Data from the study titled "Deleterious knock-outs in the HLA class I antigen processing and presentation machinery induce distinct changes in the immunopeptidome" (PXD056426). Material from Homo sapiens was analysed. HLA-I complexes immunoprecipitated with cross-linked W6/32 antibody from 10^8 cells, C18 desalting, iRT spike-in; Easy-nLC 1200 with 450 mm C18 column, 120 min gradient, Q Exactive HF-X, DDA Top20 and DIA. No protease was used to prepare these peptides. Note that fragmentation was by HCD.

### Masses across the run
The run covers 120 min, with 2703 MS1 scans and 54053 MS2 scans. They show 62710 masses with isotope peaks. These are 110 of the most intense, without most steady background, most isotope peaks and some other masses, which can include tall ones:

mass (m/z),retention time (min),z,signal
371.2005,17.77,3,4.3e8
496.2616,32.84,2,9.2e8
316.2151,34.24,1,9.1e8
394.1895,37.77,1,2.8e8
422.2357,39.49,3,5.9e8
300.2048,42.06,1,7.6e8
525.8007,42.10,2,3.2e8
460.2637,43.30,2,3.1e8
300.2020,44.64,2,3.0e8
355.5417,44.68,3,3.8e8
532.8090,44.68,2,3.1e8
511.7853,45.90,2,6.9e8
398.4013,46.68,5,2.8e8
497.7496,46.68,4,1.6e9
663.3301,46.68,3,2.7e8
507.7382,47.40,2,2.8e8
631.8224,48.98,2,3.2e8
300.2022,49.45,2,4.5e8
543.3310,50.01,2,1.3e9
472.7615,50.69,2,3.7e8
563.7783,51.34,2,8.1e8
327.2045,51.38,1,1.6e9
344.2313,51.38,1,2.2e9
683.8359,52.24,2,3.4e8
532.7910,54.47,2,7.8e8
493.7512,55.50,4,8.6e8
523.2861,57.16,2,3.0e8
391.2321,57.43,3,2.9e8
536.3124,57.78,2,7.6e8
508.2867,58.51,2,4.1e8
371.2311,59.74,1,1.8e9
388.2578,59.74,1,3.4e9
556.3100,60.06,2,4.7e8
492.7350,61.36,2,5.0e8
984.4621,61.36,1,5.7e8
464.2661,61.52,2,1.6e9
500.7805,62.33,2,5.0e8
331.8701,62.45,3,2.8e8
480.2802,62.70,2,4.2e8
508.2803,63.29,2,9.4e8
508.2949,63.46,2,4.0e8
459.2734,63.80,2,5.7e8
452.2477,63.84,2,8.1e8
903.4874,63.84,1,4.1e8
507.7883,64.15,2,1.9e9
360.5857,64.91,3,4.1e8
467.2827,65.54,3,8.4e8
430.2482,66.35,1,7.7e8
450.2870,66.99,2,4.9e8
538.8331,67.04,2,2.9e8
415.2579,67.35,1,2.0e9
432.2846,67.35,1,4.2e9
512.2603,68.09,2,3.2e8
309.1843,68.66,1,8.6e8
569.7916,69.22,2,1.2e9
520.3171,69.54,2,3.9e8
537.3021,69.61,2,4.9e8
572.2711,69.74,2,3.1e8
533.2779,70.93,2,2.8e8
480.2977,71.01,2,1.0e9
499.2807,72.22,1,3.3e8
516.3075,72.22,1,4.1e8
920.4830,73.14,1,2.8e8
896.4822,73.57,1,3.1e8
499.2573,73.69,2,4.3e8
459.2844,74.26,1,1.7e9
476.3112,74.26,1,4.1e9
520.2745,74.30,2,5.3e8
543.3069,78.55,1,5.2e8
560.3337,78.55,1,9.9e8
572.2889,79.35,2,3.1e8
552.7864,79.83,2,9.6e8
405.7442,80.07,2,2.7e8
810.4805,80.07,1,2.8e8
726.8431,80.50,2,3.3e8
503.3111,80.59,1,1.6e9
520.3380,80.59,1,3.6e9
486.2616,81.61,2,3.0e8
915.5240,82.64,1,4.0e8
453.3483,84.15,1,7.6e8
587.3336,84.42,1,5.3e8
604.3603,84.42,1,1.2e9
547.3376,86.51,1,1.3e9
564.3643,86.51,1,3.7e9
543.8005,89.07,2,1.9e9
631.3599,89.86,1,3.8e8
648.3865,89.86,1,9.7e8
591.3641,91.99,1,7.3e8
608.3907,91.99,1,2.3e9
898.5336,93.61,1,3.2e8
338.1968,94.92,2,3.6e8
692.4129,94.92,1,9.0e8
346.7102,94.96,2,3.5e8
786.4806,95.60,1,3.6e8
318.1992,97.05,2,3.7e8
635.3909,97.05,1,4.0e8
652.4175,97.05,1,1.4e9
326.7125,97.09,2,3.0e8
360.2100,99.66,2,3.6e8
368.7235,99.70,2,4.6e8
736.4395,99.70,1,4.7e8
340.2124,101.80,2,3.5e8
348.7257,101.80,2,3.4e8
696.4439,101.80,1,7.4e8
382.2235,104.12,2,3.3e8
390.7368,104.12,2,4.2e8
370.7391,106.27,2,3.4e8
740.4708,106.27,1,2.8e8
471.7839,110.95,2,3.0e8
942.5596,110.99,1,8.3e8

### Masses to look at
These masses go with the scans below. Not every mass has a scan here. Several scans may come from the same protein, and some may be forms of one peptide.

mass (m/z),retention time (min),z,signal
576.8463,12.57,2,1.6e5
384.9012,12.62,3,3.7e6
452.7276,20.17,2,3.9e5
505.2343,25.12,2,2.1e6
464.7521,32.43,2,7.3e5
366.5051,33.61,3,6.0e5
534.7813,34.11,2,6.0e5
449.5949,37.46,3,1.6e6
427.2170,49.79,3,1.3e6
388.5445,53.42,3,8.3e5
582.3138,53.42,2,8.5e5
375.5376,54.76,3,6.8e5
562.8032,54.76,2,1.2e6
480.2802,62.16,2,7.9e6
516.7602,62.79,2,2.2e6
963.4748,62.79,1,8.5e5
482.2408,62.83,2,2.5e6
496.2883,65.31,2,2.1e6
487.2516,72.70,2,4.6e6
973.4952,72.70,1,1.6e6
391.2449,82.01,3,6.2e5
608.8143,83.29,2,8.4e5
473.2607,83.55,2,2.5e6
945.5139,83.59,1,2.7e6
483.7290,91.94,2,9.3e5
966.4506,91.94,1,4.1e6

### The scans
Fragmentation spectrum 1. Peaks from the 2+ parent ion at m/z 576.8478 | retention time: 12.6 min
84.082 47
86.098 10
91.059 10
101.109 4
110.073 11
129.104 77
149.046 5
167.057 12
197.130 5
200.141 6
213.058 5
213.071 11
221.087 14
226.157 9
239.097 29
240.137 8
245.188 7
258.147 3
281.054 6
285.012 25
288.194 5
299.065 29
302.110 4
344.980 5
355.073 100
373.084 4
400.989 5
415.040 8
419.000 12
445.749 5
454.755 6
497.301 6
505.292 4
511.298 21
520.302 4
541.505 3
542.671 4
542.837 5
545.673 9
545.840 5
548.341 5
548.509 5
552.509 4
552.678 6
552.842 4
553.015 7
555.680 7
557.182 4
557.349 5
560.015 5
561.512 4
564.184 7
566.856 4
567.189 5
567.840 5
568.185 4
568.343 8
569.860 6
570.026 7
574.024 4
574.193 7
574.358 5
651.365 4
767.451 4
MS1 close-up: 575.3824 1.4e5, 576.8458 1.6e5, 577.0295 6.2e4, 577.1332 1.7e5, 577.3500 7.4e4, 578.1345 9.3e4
Matched peaks: 245.188 y2 +LL; 767.451 y6; 258.147 b2 +KE; 651.365 b5 +KHQ; 454.755 b7²⁺ +KE; 511.298 b8²⁺ +L; 240.137 b2-H2O; 505.292 b4-H2O; 445.749 b7-H2O²⁺; 101.109 a1; 567.840 precursor-H2O²⁺; 84.082 immonium K-NH3; 86.098 immonium L/I; 110.073 immonium H
Best match: KEKHQKELL (0.90)

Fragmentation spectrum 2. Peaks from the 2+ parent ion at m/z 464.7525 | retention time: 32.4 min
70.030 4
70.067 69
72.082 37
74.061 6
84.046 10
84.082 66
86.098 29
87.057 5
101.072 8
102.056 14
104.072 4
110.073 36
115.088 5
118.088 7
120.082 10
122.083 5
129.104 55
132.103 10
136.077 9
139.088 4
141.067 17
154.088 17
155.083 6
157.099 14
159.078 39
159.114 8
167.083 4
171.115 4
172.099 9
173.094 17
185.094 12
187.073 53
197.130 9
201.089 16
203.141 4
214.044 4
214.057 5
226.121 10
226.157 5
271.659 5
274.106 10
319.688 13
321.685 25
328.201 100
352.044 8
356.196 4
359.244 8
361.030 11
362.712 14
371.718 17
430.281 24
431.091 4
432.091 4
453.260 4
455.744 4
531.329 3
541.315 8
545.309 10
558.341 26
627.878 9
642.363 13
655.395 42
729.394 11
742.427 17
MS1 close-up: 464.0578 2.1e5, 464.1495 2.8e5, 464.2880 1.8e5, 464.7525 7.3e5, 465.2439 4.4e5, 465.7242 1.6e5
Matched peaks: 132.103 y1 +L; 203.141 y2 +A; 359.244 y3 +R; 430.281 y4 +A; 558.341 y5 +Q; 655.395 y6 +P; 328.201 y6²⁺; 742.427 y7 +S; 371.718 y7²⁺; 187.073 b2 +GE; 274.106 b3 +S; 541.315 y5-NH3; 319.688 y6-NH3²⁺; 362.712 y7-H2O²⁺; 159.078 a2; 455.744 precursor-H2O²⁺; 157.099 internal SP-CO; 167.083 internal SP-H2O; 185.094 internal SP; 226.121 internal PQ; 453.260 internal PQAR; 70.067 immonium P; 84.046 immonium E-H2O; 86.098 immonium L/I; 101.072 immonium Q; 102.056 immonium E
Best match: GESPQARAL (0.99)

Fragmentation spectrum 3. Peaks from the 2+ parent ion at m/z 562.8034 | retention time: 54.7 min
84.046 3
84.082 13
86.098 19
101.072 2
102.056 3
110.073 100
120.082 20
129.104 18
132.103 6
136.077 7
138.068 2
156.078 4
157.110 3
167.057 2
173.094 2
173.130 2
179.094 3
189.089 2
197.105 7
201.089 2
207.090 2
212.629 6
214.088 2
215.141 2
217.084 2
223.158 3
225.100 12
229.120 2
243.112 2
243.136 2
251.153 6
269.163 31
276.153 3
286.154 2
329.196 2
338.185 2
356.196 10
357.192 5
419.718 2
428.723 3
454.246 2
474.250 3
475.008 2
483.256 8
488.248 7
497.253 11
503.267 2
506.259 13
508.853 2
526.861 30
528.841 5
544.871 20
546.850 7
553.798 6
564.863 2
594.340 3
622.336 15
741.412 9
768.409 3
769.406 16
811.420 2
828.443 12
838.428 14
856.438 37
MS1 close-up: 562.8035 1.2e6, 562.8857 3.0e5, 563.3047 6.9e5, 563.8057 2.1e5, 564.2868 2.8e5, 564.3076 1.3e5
Matched peaks: 132.103 y1 +L; 269.163 y2 +H; 356.196 y3 +S; 503.267 y4 +F; 768.409 y7 +PPA; 286.154 b2 +RE; 357.192 b3 +A; 454.246 b4 +P; 276.153 b5²⁺ +P; 622.336 b6 +A; 769.406 b7 +F; 856.438 b8 +S; 428.723 b8²⁺; 497.253 b9²⁺ +H; 251.153 y2-H2O; 338.185 y3-H2O; 838.428 b8-H2O; 419.718 b8-H2O²⁺; 488.248 b9-H2O²⁺; 329.196 a3; 594.340 a6; 741.412 a7; 828.443 a8; 553.798 precursor-H2O²⁺; 173.094 internal EA-CO; 197.105 internal SH-CO; 201.089 internal EA; 207.090 internal SH-H2O; 225.100 internal SH; 84.046 immonium E-H2O; 86.098 immonium L/I; 102.056 immonium E; 110.073 immonium H; 120.082 immonium F
Best match: REAPPAFSHL (0.99)

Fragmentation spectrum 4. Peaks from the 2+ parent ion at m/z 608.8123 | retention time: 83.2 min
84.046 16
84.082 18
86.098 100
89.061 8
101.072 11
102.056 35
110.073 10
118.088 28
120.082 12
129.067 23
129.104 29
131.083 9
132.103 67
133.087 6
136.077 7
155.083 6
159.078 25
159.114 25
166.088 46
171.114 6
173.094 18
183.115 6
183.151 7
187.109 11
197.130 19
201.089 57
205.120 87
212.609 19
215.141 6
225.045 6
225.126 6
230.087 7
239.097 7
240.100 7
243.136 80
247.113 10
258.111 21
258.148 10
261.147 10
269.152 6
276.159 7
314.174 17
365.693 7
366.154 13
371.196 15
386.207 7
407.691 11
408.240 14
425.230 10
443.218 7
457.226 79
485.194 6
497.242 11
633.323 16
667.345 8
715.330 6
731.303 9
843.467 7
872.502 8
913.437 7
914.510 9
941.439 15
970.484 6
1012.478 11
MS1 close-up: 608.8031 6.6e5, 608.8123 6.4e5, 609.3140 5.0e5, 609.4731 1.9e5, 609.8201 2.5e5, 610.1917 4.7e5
Matched peaks: 132.103 y1 +L; 261.147 y2 +E; 201.089 b2 +AE; 314.174 b3 +L; 443.218 b4 +E; 715.330 b7 +QSG; 243.136 y2-H2O; 371.196 y4-H2O; 173.094 a2; 240.100 internal GAE-H2O; 258.111 internal GAE; 258.148 internal SGL; 386.207 internal QSGL; 84.046 immonium E-H2O; 86.098 immonium L/I; 101.072 immonium Q; 102.056 immonium E
Best match: AELEQSGLGAEL (0.99)

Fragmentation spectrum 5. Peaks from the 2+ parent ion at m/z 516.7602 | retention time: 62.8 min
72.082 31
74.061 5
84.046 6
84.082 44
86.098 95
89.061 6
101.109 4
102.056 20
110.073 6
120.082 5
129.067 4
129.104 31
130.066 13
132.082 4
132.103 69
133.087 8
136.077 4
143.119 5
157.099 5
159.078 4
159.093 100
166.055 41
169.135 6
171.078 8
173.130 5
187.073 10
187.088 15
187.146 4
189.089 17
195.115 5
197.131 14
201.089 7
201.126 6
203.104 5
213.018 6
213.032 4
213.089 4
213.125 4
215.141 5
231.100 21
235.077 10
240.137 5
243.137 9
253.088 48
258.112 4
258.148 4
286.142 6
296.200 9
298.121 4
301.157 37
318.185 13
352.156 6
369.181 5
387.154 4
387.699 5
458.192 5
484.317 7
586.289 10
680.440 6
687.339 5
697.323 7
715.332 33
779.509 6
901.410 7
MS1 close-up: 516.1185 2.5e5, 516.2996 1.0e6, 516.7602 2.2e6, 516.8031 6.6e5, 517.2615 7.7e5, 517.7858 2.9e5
Matched peaks: 132.103 y1 +L; 318.185 y2 +W; 258.148 b2 +KE; 586.289 b6; 715.332 b7 +E; 901.410 b8 +W; 240.137 b2-H2O; 697.323 b7-H2O; 101.109 a1; 687.339 a7; 258.112 internal AEG; 387.154 internal EAEG; 84.046 immonium E-H2O; 84.082 immonium K-NH3; 86.098 immonium L/I; 102.056 immonium E; 159.093 immonium W
Best match: KEAEGAEWL (0.99)

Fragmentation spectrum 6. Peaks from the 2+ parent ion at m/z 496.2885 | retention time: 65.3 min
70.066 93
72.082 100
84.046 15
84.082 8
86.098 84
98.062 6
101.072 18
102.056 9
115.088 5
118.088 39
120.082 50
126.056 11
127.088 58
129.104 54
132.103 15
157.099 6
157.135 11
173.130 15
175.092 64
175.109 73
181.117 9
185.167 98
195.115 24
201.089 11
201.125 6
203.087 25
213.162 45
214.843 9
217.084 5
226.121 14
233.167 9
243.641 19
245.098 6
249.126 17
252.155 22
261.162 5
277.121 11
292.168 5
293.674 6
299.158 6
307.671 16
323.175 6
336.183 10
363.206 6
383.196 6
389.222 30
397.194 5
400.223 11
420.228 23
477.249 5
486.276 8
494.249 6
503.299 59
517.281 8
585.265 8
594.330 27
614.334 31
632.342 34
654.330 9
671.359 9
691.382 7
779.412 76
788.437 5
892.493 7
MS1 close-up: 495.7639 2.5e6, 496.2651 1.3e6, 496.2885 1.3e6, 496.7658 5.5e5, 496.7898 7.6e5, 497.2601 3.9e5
Matched peaks: 118.088 y1 +V; 503.299 y5; 252.155 y5²⁺; 632.342 y6 +E; 779.412 y7 +F; 892.493 y8 +L; 213.162 b2 +VL; 486.276 y5-NH3; 243.641 y5-NH3²⁺; 614.334 y6-H2O; 307.671 y6-H2O²⁺; 185.167 a2; 233.167 internal LF-CO; 249.126 internal FE-CO; 261.162 internal LF; 277.121 internal FE; 72.082 immonium V; 84.046 immonium E-H2O; 86.098 immonium L/I; 102.056 immonium E; 120.082 immonium F
Best match: VLFEGTRAV (0.99)

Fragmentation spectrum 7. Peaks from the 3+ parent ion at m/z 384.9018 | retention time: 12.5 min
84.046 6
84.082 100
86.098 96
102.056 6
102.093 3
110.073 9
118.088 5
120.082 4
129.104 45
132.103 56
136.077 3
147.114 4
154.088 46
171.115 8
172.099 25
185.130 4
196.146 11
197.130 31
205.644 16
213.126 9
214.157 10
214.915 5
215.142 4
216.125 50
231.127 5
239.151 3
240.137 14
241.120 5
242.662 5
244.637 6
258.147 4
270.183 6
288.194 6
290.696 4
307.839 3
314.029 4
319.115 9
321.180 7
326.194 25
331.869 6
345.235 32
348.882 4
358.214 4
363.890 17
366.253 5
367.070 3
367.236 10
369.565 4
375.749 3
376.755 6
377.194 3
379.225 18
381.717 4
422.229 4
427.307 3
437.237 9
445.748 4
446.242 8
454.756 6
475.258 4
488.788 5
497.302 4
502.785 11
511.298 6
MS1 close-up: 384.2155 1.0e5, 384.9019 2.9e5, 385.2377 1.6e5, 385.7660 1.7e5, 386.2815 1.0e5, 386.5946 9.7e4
Same neutral mass as scan 1, at another charge and at about the same time. Shared peaks include scan 1's b2, b7²⁺ and b8²⁺.
Matched peaks: 132.103 y1 +L; 258.147 b2 +KE; 454.756 b7²⁺; 511.298 b8²⁺ +L; 242.662 y4-H2O²⁺; 240.137 b2-H2O; 241.120 b2-NH3; 381.717 b6-NH3²⁺; 445.748 b7-H2O²⁺; 446.242 b7-NH3²⁺; 502.785 b8-NH3²⁺; 379.225 precursor-NH3³⁺; 84.046 immonium E-H2O; 84.082 immonium K-NH3; 86.098 immonium L/I; 102.056 immonium E; 110.073 immonium H
Best match: KEKHQKELL (0.98)

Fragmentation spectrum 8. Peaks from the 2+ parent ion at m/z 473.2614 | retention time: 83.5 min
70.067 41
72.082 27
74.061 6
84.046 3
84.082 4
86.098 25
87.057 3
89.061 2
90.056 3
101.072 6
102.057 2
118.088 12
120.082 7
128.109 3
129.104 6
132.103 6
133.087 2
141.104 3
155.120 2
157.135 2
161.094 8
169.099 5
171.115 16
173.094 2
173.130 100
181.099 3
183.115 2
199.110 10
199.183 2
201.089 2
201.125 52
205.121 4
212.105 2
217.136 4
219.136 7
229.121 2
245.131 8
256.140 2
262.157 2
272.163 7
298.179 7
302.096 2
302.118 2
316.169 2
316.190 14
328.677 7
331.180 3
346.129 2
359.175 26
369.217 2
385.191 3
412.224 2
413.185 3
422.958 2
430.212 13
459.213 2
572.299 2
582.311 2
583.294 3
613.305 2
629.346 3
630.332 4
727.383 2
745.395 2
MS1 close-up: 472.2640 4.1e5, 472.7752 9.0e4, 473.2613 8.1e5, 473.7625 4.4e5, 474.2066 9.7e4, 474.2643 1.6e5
Matched peaks: 118.088 y1 +V; 219.136 y2 +T; 316.190 y3 +P; 745.395 y7; 201.125 b2 +TV; 272.163 b3 +A; 369.217 b4 +P; 630.332 b6 +FN; 727.383 b7 +P; 298.179 y3-H2O; 412.224 y4-H2O; 183.115 b2-H2O; 613.305 b6-NH3; 74.061 a1; 173.130 a2; 141.104 internal AP-CO; 169.099 internal AP; 171.115 internal VA; 181.099 internal PT-H2O; 199.110 internal PT; 212.105 internal NP; 217.136 internal PF-CO; 245.131 internal PF; 316.169 internal APF; 359.175 internal PFN; 430.212 internal APFN; 70.067 immonium P; 72.082 immonium V; 87.057 immonium N; 120.082 immonium F
Best match: TVAPFNPTV (0.99)

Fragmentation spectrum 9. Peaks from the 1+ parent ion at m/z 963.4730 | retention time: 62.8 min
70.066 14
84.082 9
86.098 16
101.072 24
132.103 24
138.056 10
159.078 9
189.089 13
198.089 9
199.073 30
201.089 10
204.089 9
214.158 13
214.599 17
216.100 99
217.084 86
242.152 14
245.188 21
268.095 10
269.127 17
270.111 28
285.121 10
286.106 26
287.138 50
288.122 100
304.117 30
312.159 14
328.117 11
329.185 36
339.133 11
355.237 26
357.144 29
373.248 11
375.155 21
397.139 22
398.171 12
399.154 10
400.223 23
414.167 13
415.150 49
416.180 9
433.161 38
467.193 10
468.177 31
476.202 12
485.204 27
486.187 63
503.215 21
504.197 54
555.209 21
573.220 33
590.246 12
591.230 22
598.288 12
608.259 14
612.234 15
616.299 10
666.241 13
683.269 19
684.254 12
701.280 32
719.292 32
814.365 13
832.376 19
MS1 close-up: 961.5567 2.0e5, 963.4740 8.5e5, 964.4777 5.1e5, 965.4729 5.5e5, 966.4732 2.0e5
Matched peaks: 132.103 y1 +L; 245.188 y2 +I; 373.248 y3 +Q; 217.084 b2 +SE; 304.117 b3 +S; 433.161 b4 +E; 504.197 b5 +A; 591.230 b6 +S; 719.292 b7 +Q; 832.376 b8 +I; 355.237 y3-H2O; 415.150 b4-H2O; 486.187 b5-H2O; 573.220 b6-H2O; 701.280 b7-H2O; 814.365 b8-H2O; 189.089 a2; 476.202 a5; 269.127 internal ASQ-H2O; 270.111 internal SEA-H2O; 287.138 internal ASQ; 288.122 internal SEA; 329.185 internal SQI; 375.155 internal SEAS; 400.223 internal ASQI; 416.180 internal EASQ; 86.098 immonium L/I; 101.072 immonium Q
Best match: SESEASQIL (0.99)

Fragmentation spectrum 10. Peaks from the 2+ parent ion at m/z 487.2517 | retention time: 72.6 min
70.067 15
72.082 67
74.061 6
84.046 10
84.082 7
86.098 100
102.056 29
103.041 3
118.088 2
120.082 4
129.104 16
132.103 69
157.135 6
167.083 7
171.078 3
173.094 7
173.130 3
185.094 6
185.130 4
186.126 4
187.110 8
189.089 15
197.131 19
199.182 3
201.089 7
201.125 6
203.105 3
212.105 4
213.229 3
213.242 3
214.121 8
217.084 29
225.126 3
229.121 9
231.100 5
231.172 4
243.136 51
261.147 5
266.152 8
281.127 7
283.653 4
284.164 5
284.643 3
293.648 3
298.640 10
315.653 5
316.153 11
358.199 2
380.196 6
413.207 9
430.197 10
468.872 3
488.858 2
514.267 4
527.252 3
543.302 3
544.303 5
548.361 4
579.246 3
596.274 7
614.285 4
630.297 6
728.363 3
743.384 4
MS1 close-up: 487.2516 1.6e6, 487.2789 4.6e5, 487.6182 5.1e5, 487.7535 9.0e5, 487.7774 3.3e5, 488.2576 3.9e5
Matched peaks: 132.103 y1 +L; 261.147 y2 +E; 544.303 y5 +PSV; 217.084 b2 +SE; 316.153 b3 +V; 430.197 b4 +N; 527.252 b5 +P; 614.285 b6 +S; 243.136 y2-H2O; 596.274 b6-H2O; 189.089 a2; 167.083 internal PS-H2O; 185.094 internal PS; 186.126 internal VN-CO; 187.110 internal SV; 201.125 internal EV-CO; 212.105 internal NP; 214.121 internal VN; 229.121 internal EV; 266.152 internal PSV-H2O; 284.164 internal PSV; 413.207 internal PSVE; 70.067 immonium P; 72.082 immonium V; 84.046 immonium E-H2O; 86.098 immonium L/I; 102.056 immonium E
Best match: SEVNPSVEL (0.99)

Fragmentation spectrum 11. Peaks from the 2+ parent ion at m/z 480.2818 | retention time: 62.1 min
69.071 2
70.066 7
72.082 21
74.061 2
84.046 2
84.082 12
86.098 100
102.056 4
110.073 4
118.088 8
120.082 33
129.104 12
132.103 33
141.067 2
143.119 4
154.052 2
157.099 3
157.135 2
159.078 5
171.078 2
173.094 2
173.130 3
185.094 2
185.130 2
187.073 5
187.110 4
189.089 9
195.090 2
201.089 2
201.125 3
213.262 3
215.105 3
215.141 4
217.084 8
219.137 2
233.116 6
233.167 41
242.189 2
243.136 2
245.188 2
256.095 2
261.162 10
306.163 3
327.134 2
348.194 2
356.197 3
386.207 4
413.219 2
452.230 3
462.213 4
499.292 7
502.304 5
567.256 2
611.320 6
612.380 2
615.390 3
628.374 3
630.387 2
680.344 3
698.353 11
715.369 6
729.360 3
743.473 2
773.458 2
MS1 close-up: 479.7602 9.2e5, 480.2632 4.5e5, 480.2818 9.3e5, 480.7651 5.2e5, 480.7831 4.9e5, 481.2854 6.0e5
Matched peaks: 132.103 y1 +L; 245.188 y2 +I; 630.387 y6; 743.473 y7 +L; 217.084 b2 +SE; 715.369 b7; 612.380 y6-H2O; 189.089 a2; 386.207 internal KEGA; 84.046 immonium E-H2O; 84.082 immonium K-NH3; 86.098 immonium L/I; 102.056 immonium E
Best match: SELKEGAIL (0.70); or TDQLSVALL (0.20); or TDQEIKIL (0.05)
More than one peptide fits the precursor and some of the fragments.

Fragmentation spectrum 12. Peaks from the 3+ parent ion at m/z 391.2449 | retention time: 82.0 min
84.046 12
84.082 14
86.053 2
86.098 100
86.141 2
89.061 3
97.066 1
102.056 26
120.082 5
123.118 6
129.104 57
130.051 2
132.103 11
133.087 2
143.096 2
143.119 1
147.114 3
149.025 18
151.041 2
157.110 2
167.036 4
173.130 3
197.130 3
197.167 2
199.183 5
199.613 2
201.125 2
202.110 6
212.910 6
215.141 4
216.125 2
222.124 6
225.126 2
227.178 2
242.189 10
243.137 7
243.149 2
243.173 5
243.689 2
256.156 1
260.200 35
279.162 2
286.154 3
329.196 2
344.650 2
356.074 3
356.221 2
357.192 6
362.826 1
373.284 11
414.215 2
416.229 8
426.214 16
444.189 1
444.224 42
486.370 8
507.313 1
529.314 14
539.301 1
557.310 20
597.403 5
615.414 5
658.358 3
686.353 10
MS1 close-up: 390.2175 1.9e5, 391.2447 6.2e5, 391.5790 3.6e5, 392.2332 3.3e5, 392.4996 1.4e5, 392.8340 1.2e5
Matched peaks: 132.103 y1 +L; 260.200 y2 +K; 373.284 y3 +I; 486.370 y4 +L; 243.689 y4²⁺; 615.414 y5 +E; 286.154 b2 +RE; 357.192 b3 +A; 444.224 b4 +S; 557.310 b5 +L; 279.162 b5²⁺; 686.353 b6 +E; 242.189 y2-H2O; 243.173 y2-NH3; 597.403 y5-H2O; 426.214 b4-H2O; 539.301 b5-H2O; 329.196 a3; 416.229 a4; 529.314 a5; 658.358 a6; 173.130 internal SL-CO; 199.183 internal LI-CO; 201.125 internal SL; 215.141 internal LE-CO; 225.126 internal LE-H2O; 227.178 internal LI; 243.137 internal LE; 356.221 internal LEL; 84.046 immonium E-H2O; 84.082 immonium K-NH3; 86.098 immonium L/I; 102.056 immonium E
Best match: REASLELIKL (0.99)

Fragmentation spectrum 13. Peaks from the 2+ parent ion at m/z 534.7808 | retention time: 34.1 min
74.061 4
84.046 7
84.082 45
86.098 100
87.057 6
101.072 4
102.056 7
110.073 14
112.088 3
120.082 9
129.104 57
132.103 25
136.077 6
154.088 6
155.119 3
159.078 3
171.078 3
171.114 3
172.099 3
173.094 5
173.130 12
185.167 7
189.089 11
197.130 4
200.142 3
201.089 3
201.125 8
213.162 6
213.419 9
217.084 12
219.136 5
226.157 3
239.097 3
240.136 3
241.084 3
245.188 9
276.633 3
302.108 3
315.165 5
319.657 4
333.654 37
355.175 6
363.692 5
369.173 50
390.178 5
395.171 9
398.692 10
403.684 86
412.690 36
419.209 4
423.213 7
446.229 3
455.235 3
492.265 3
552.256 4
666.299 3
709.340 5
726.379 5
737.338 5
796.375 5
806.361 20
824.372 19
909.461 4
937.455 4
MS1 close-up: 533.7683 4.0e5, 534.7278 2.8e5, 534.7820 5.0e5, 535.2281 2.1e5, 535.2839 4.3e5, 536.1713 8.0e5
Matched peaks: 132.103 y1 +L; 245.188 y2 +I; 423.213 b3 +REH; 552.256 b4 +E; 276.633 b4²⁺; 666.299 b5 +N; 333.654 b5²⁺; 737.338 b6 +A; 369.173 b6²⁺; 824.372 b7 +S; 412.690 b7²⁺; 937.455 b8 +I; 806.361 b7-H2O; 403.684 b7-H2O²⁺; 709.340 a6; 796.375 a7; 909.461 a8; 159.078 internal AS; 173.130 internal SI-CO; 201.125 internal SI; 84.046 immonium E-H2O; 86.098 immonium L/I; 87.057 immonium N; 102.056 immonium E; 110.073 immonium H; 112.088 immonium R-NH3
Best match: REHENASIL (0.99)

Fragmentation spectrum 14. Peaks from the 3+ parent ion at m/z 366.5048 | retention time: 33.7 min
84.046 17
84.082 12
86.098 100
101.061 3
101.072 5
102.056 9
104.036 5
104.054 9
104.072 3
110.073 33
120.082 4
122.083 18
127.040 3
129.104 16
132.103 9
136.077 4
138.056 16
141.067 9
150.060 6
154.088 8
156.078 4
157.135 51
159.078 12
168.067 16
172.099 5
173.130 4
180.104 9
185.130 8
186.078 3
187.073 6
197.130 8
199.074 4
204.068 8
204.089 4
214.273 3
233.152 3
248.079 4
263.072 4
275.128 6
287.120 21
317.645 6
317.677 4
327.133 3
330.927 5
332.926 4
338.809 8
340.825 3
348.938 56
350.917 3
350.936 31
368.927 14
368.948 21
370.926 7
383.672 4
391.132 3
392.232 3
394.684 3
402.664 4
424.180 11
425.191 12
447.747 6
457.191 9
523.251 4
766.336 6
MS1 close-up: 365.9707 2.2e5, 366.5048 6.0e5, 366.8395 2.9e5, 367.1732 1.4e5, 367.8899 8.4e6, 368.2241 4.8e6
Matched peaks: 150.060 y1 +M; 287.120 y2 +H; 424.180 y3 +H; 523.251 y4 +V; 766.336 y6 +DQ; 383.672 y6²⁺; 457.191 y7²⁺ +M(+15.99); 185.130 b2 +AL; 317.645 y5-NH3²⁺; 425.191 y7-CH4SO²⁺; 157.135 a2; 391.132 internal M(+15.99)DQ; 84.046 immonium Q-NH3; 86.098 immonium L/I; 101.072 immonium Q; 104.054 immonium M; 110.073 immonium H
Best match: ALM(+15.99)DQVHHM (0.99)

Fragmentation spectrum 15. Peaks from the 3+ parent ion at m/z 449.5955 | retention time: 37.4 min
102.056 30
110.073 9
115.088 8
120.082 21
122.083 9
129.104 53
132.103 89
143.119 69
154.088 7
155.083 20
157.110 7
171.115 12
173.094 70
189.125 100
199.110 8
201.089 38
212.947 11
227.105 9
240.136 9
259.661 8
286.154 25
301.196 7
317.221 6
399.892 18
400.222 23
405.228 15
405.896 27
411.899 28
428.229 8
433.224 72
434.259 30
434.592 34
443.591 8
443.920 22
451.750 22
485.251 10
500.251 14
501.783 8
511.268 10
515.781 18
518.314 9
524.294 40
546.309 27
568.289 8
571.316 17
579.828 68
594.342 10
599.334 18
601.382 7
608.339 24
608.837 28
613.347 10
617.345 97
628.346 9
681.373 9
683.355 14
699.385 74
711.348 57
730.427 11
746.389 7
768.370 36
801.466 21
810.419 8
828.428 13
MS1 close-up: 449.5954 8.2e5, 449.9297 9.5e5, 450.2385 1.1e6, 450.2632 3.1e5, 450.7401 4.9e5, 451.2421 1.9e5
Matched peaks: 132.103 y1 +L; 189.125 y2 +G; 317.221 y3 +K; 601.382 y5 +RQ; 301.196 y5²⁺; 730.427 y6 +E; 801.466 y7 +A; 286.154 b2 +RE; 433.224 b3 +F; 546.309 b4 +I; 617.345 b5 +A; 746.389 b6 +E; 451.750 b7²⁺ +R; 515.781 b8²⁺ +Q; 579.828 b9²⁺ +K; 608.339 b10²⁺ +G; 171.115 y2-H2O; 599.334 b5-H2O; 571.316 b9-NH3²⁺; 405.228 a3; 518.314 a4; 443.591 precursor-H2O³⁺; 443.920 precursor-NH3³⁺; 173.094 internal AE-CO; 201.089 internal AE; 485.251 internal AERQ; 102.056 immonium E; 120.082 immonium F; 608.837 b10²⁺ isotope
Best match: REFIAERQKGL (0.99)

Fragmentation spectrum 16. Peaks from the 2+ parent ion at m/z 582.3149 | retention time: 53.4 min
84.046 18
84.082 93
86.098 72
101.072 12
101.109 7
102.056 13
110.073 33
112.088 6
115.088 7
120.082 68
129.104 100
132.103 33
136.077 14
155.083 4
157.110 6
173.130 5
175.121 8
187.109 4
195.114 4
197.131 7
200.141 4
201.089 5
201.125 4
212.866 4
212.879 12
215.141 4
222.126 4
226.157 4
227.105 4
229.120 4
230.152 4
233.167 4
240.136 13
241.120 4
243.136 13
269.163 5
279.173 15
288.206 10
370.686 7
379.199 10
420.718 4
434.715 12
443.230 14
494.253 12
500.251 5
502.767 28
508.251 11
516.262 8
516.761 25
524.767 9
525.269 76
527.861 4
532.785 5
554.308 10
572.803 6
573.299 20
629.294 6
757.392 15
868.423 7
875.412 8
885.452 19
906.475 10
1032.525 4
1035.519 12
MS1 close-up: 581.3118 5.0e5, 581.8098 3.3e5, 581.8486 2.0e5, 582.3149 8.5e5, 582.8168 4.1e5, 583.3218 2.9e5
Matched peaks: 132.103 y1 +L; 279.173 y2 +F; 906.475 y7; 1035.519 y8 +E; 757.392 b6; 379.199 b6²⁺; 885.452 b7 +Q; 443.230 b7²⁺; 1032.525 b8 +F; 516.761 b8²⁺; 240.136 b2-H2O; 241.120 b2-NH3; 370.686 b6-NH3²⁺; 868.423 b7-NH3; 434.715 b7-NH3²⁺; 508.251 b8-NH3²⁺; 101.109 a1; 230.152 a2; 500.251 internal LRDD; 84.046 immonium E-H2O; 84.082 immonium K-NH3; 86.098 immonium L/I; 101.072 immonium Q; 102.056 immonium E; 112.088 immonium R-NH3; 120.082 immonium F
Best match: KELRDDQFL (0.99)

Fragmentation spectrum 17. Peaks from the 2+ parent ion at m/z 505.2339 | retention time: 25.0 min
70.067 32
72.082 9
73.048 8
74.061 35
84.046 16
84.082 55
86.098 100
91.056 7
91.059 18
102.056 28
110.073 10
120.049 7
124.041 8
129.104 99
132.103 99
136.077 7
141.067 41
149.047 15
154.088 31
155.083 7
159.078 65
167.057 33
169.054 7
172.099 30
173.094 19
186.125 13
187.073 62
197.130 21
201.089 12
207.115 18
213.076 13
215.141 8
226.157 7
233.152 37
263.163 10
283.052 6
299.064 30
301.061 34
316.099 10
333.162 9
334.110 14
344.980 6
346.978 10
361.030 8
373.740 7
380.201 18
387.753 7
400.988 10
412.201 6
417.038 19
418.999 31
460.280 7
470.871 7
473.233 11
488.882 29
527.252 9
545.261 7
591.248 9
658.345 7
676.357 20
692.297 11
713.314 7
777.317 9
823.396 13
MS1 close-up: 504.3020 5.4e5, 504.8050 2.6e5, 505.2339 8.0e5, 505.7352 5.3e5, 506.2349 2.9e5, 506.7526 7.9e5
Matched peaks: 132.103 y1 +L; 233.152 y2 +T; 676.357 y6; 823.396 y7 +M(+15.99); 412.201 y7²⁺; 187.073 b2 +GE; 334.110 b3 +M(+15.99); 777.317 b7; 215.141 y2-H2O; 473.233 y4-H2O; 658.345 y6-H2O; 380.201 y7-CH4SO²⁺; 316.099 b3-H2O; 713.314 b7-CH4SO; 159.078 a2; 333.162 internal M(+15.99)GK; 74.061 immonium T; 84.046 immonium E-H2O; 84.082 immonium K-NH3; 86.098 immonium L/I; 102.056 immonium E
Best match: GEM(+15.99)GKEETL (0.99)

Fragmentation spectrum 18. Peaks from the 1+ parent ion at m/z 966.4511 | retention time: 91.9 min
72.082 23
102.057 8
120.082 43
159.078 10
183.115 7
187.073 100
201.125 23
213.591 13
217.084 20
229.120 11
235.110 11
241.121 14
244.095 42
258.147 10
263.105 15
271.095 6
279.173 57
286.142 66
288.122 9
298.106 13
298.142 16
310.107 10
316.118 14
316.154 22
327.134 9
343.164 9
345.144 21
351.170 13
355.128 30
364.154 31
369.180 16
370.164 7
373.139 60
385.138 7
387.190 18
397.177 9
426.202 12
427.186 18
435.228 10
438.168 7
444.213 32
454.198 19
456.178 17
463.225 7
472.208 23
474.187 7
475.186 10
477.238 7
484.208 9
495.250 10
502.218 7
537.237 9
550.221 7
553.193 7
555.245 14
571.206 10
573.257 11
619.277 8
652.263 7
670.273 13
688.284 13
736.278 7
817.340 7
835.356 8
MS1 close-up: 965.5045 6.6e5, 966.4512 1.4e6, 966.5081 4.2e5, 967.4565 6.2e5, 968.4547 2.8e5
Matched peaks: 279.173 y2 +FL; 495.250 y4 +TD; 187.073 b2 +GE; 244.095 b3 +G; 373.139 b4 +E; 472.208 b5 +V; 573.257 b6 +T; 688.284 b7 +D; 835.356 b8 +F; 477.238 y4-H2O; 355.128 b4-H2O; 454.198 b5-H2O; 555.245 b6-H2O; 670.273 b7-H2O; 817.340 b8-H2O; 159.078 a2; 345.144 a4; 444.213 a5; 183.115 internal VT-H2O; 201.125 internal VT; 217.084 internal TD; 229.120 internal EV; 235.110 internal DF-CO; 263.105 internal DF; 286.142 internal GEV; 298.106 internal EGE-H2O; 298.142 internal VTD-H2O; 316.118 internal EGE; 316.154 internal VTD; 364.154 internal TDF; 387.190 internal GEVT; 463.225 internal VTDF; 72.082 immonium V; 102.057 immonium E; 120.082 immonium F
Best match: GEGEVTDFL (0.99)

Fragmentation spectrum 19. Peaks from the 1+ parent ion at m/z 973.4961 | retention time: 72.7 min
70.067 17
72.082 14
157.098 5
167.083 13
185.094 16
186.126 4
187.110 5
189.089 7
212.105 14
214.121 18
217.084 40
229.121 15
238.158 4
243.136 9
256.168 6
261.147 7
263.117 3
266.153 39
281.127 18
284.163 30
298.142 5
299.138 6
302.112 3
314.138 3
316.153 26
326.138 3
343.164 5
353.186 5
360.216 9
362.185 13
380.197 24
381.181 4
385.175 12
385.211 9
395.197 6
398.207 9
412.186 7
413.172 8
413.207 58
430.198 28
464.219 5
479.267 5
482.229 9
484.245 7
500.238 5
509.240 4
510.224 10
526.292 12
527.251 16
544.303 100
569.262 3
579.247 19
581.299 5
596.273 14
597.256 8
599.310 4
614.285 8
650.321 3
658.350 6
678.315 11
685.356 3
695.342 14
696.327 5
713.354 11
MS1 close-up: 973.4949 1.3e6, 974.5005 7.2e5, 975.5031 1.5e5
The same neutral mass as scan 10, at another charge and at about the same time. Recurring here: that scan's b2, b3, b4, b5, b6, y2 and y5.
Matched peaks: 261.147 y2 +EL; 360.216 y3 +V; 544.303 y5 +PS; 658.350 y6 +N; 217.084 b2 +SE; 316.153 b3 +V; 430.198 b4 +N; 527.251 b5 +P; 614.285 b6 +S; 713.354 b7 +V; 243.136 y2-H2O; 526.292 y5-H2O; 412.186 b4-H2O; 413.172 b4-NH3; 509.240 b5-H2O; 510.224 b5-NH3; 596.273 b6-H2O; 597.256 b6-NH3; 695.342 b7-H2O; 696.327 b7-NH3; 189.089 a2; 685.356 a7; 157.098 internal PS-CO; 167.083 internal PS-H2O; 185.094 internal PS; 186.126 internal VN-CO; 187.110 internal SV; 212.105 internal NP; 214.121 internal VN; 229.121 internal EV; 266.153 internal PSV-H2O; 281.127 internal NPS-H2O; 284.163 internal PSV; 299.138 internal NPS; 343.164 internal EVN; 398.207 internal VNPS; 413.207 internal PSVE; 70.067 immonium P; 72.082 immonium V
Best match: SEVNPSVEL (0.99)

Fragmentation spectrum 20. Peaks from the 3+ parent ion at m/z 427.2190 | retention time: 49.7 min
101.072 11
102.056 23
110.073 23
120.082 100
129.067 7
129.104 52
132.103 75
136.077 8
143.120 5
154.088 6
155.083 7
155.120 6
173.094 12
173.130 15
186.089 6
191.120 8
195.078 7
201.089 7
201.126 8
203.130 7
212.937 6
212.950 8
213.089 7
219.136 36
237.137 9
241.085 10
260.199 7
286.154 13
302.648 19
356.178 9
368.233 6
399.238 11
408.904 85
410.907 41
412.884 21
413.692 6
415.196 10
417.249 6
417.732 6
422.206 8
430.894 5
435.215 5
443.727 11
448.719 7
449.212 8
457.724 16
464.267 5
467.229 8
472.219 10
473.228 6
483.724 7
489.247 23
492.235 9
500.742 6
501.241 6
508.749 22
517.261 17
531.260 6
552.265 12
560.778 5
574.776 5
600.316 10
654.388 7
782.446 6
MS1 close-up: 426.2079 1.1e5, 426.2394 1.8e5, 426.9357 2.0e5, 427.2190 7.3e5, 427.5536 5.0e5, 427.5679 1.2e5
Matched peaks: 132.103 y1 +L; 219.136 y2 +S; 286.154 b2 +RE; 415.196 b3 +E; 472.219 b4 +G; 600.316 b5 +K; 422.206 b7²⁺ +EN; 457.724 b8²⁺ +A; 531.260 b9²⁺ +F; 574.776 b10²⁺ +S; 201.126 y2-H2O; 356.178 b6-H2O²⁺; 413.692 b7-NH3²⁺; 448.719 b8-H2O²⁺; 449.212 b8-NH3²⁺; 102.056 immonium E; 120.082 immonium F; 473.228 b4 isotope
Best match: REEGKENAFSL (0.99)

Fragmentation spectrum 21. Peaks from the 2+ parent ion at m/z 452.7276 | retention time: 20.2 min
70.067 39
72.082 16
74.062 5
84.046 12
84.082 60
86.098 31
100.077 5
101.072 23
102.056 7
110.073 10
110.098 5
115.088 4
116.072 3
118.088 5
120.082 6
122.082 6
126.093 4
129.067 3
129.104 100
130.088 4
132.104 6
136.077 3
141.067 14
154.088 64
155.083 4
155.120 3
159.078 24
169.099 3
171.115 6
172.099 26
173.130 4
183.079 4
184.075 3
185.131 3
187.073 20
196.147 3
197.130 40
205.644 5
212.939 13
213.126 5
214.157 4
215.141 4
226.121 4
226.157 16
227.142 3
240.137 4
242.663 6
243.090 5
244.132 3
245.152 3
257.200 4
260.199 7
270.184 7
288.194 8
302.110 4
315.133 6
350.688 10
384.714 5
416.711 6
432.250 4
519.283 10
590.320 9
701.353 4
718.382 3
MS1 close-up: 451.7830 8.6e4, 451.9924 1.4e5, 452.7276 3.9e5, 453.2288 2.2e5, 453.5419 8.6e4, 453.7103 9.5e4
Matched peaks: 132.104 y1 +L; 260.199 y2 +K; 432.250 y4 +GD; 519.283 y5 +S; 590.320 y6 +A; 718.382 y7 +Q; 187.073 b2 +GE; 315.133 b3 +Q; 701.353 y7-NH3; 350.688 y7-H2O²⁺; 159.078 a2; 84.046 immonium E-H2O; 84.082 immonium K-NH3; 86.098 immonium L/I; 101.072 immonium Q; 102.056 immonium E
Best match: GEQASGDKL (0.99)

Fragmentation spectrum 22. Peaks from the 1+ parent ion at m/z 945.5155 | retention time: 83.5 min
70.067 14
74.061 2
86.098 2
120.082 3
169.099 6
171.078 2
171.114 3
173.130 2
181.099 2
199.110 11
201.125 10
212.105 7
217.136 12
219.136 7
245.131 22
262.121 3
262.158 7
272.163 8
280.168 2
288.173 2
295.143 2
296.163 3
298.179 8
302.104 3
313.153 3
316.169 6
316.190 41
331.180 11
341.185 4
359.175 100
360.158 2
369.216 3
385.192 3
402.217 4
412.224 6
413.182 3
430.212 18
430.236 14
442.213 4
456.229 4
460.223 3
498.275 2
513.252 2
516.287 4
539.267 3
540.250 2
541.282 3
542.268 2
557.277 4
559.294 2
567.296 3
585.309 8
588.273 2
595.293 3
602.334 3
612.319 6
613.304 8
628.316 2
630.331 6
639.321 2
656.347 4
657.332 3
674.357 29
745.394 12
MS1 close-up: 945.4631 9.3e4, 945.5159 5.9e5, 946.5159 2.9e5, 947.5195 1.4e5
The same neutral mass as scan 8, in a different charge state and at about the same time. Shared peaks include that scan's b2, b3, b4, b6, y2, y3 and y7.
Matched peaks: 219.136 y2 +TV; 316.190 y3 +P; 430.236 y4 +N; 674.357 y6 +PF; 745.394 y7 +A; 201.125 b2 +TV; 272.163 b3 +A; 369.216 b4 +P; 516.287 b5 +F; 630.331 b6 +N; 298.179 y3-H2O; 412.224 y4-H2O; 559.294 y5-H2O; 656.347 y6-H2O; 657.332 y6-NH3; 498.275 b5-H2O; 612.319 b6-H2O; 613.304 b6-NH3; 74.061 a1; 173.130 a2; 602.334 a6; 295.143 internal NPT-H2O; 313.153 internal NPT; 316.169 internal APF; 359.175 internal PFN; 430.212 internal APFN; 456.229 internal PFNP; 460.223 internal FNPT; 557.277 internal PFNPT; 70.067 immonium P; 120.082 immonium F
Best match: TVAPFNPTV (0.99)

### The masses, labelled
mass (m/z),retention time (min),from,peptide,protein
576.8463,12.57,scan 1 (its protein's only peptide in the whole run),KEKHQKELL,RB1CC1 (rests on one peptide)
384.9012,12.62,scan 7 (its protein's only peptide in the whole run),KEKHQKELL,RB1CC1 (rests on one peptide)
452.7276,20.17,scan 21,GEQASGDKL,AKNA
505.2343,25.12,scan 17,GEM(+15.99)GKEETL,KIAA1671
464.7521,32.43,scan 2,GESPQARAL,VCL
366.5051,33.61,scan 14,ALM(+15.99)DQVHHM,S100PBP
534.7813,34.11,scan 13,REHENASIL,KIAA1671
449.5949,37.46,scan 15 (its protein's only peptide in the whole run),REFIAERQKGL,PXK (rests on one peptide)
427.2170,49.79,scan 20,REEGKENAFSL,SUPT6H
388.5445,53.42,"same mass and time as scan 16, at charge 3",KELRDDQFL,SUPT6H
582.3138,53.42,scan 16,KELRDDQFL,SUPT6H
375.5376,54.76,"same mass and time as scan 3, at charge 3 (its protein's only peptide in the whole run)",REAPPAFSHL,SERTAD2 (rests on one peptide)
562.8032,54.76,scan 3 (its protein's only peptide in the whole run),REAPPAFSHL,SERTAD2 (rests on one peptide)
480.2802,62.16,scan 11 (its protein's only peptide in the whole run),SELKEGAIL (uncertain),"CDCA3, if the peptide is right (rests on one peptide)"
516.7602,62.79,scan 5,KEAEGAEWL,ELP2
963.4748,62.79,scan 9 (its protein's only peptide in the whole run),SESEASQIL,RPS6KA4 (rests on one peptide)
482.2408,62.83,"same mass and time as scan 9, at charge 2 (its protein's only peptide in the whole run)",SESEASQIL,RPS6KA4 (rests on one peptide)
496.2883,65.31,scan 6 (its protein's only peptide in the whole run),VLFEGTRAV,CHDH (rests on one peptide)
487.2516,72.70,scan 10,SEVNPSVEL,AKNA
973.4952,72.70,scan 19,SEVNPSVEL,AKNA
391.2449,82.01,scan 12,REASLELIKL,TBC1D14 (or a close relative)
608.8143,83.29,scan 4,AELEQSGLGAEL,ATPAF1
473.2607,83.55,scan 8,TVAPFNPTV,S100PBP
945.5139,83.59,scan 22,TVAPFNPTV,S100PBP
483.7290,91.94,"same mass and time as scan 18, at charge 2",GEGEVTDFL,SUPT6H
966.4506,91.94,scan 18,GEGEVTDFL,SUPT6H

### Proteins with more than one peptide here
- Scans 8, 14 and 22: 2 peptides of S100P-binding protein (S100PBP, Q96BU1). These scans cover residues 147-155 and 349-357 of its 408 residues.
- Scans 10, 19 and 21: 2 peptides of Microtubule organization protein AKNA (AKNA, Q7Z591). These scans cover residues 175-183 and 187-195 of its 1439 residues.
- Scans 13 and 17: 2 peptides of Uncharacterized protein KIAA1671 (KIAA1671, Q9BY89). These scans cover residues 20-28 and 1092-1100 of its 1806 residues.
- Scans 16, 18 and 20: 3 peptides of Transcription elongation factor SPT6 (SUPT6H, Q7KZ85). These scans cover residues 646-654, 801-809 and 1384-1394 of its 1726 residues.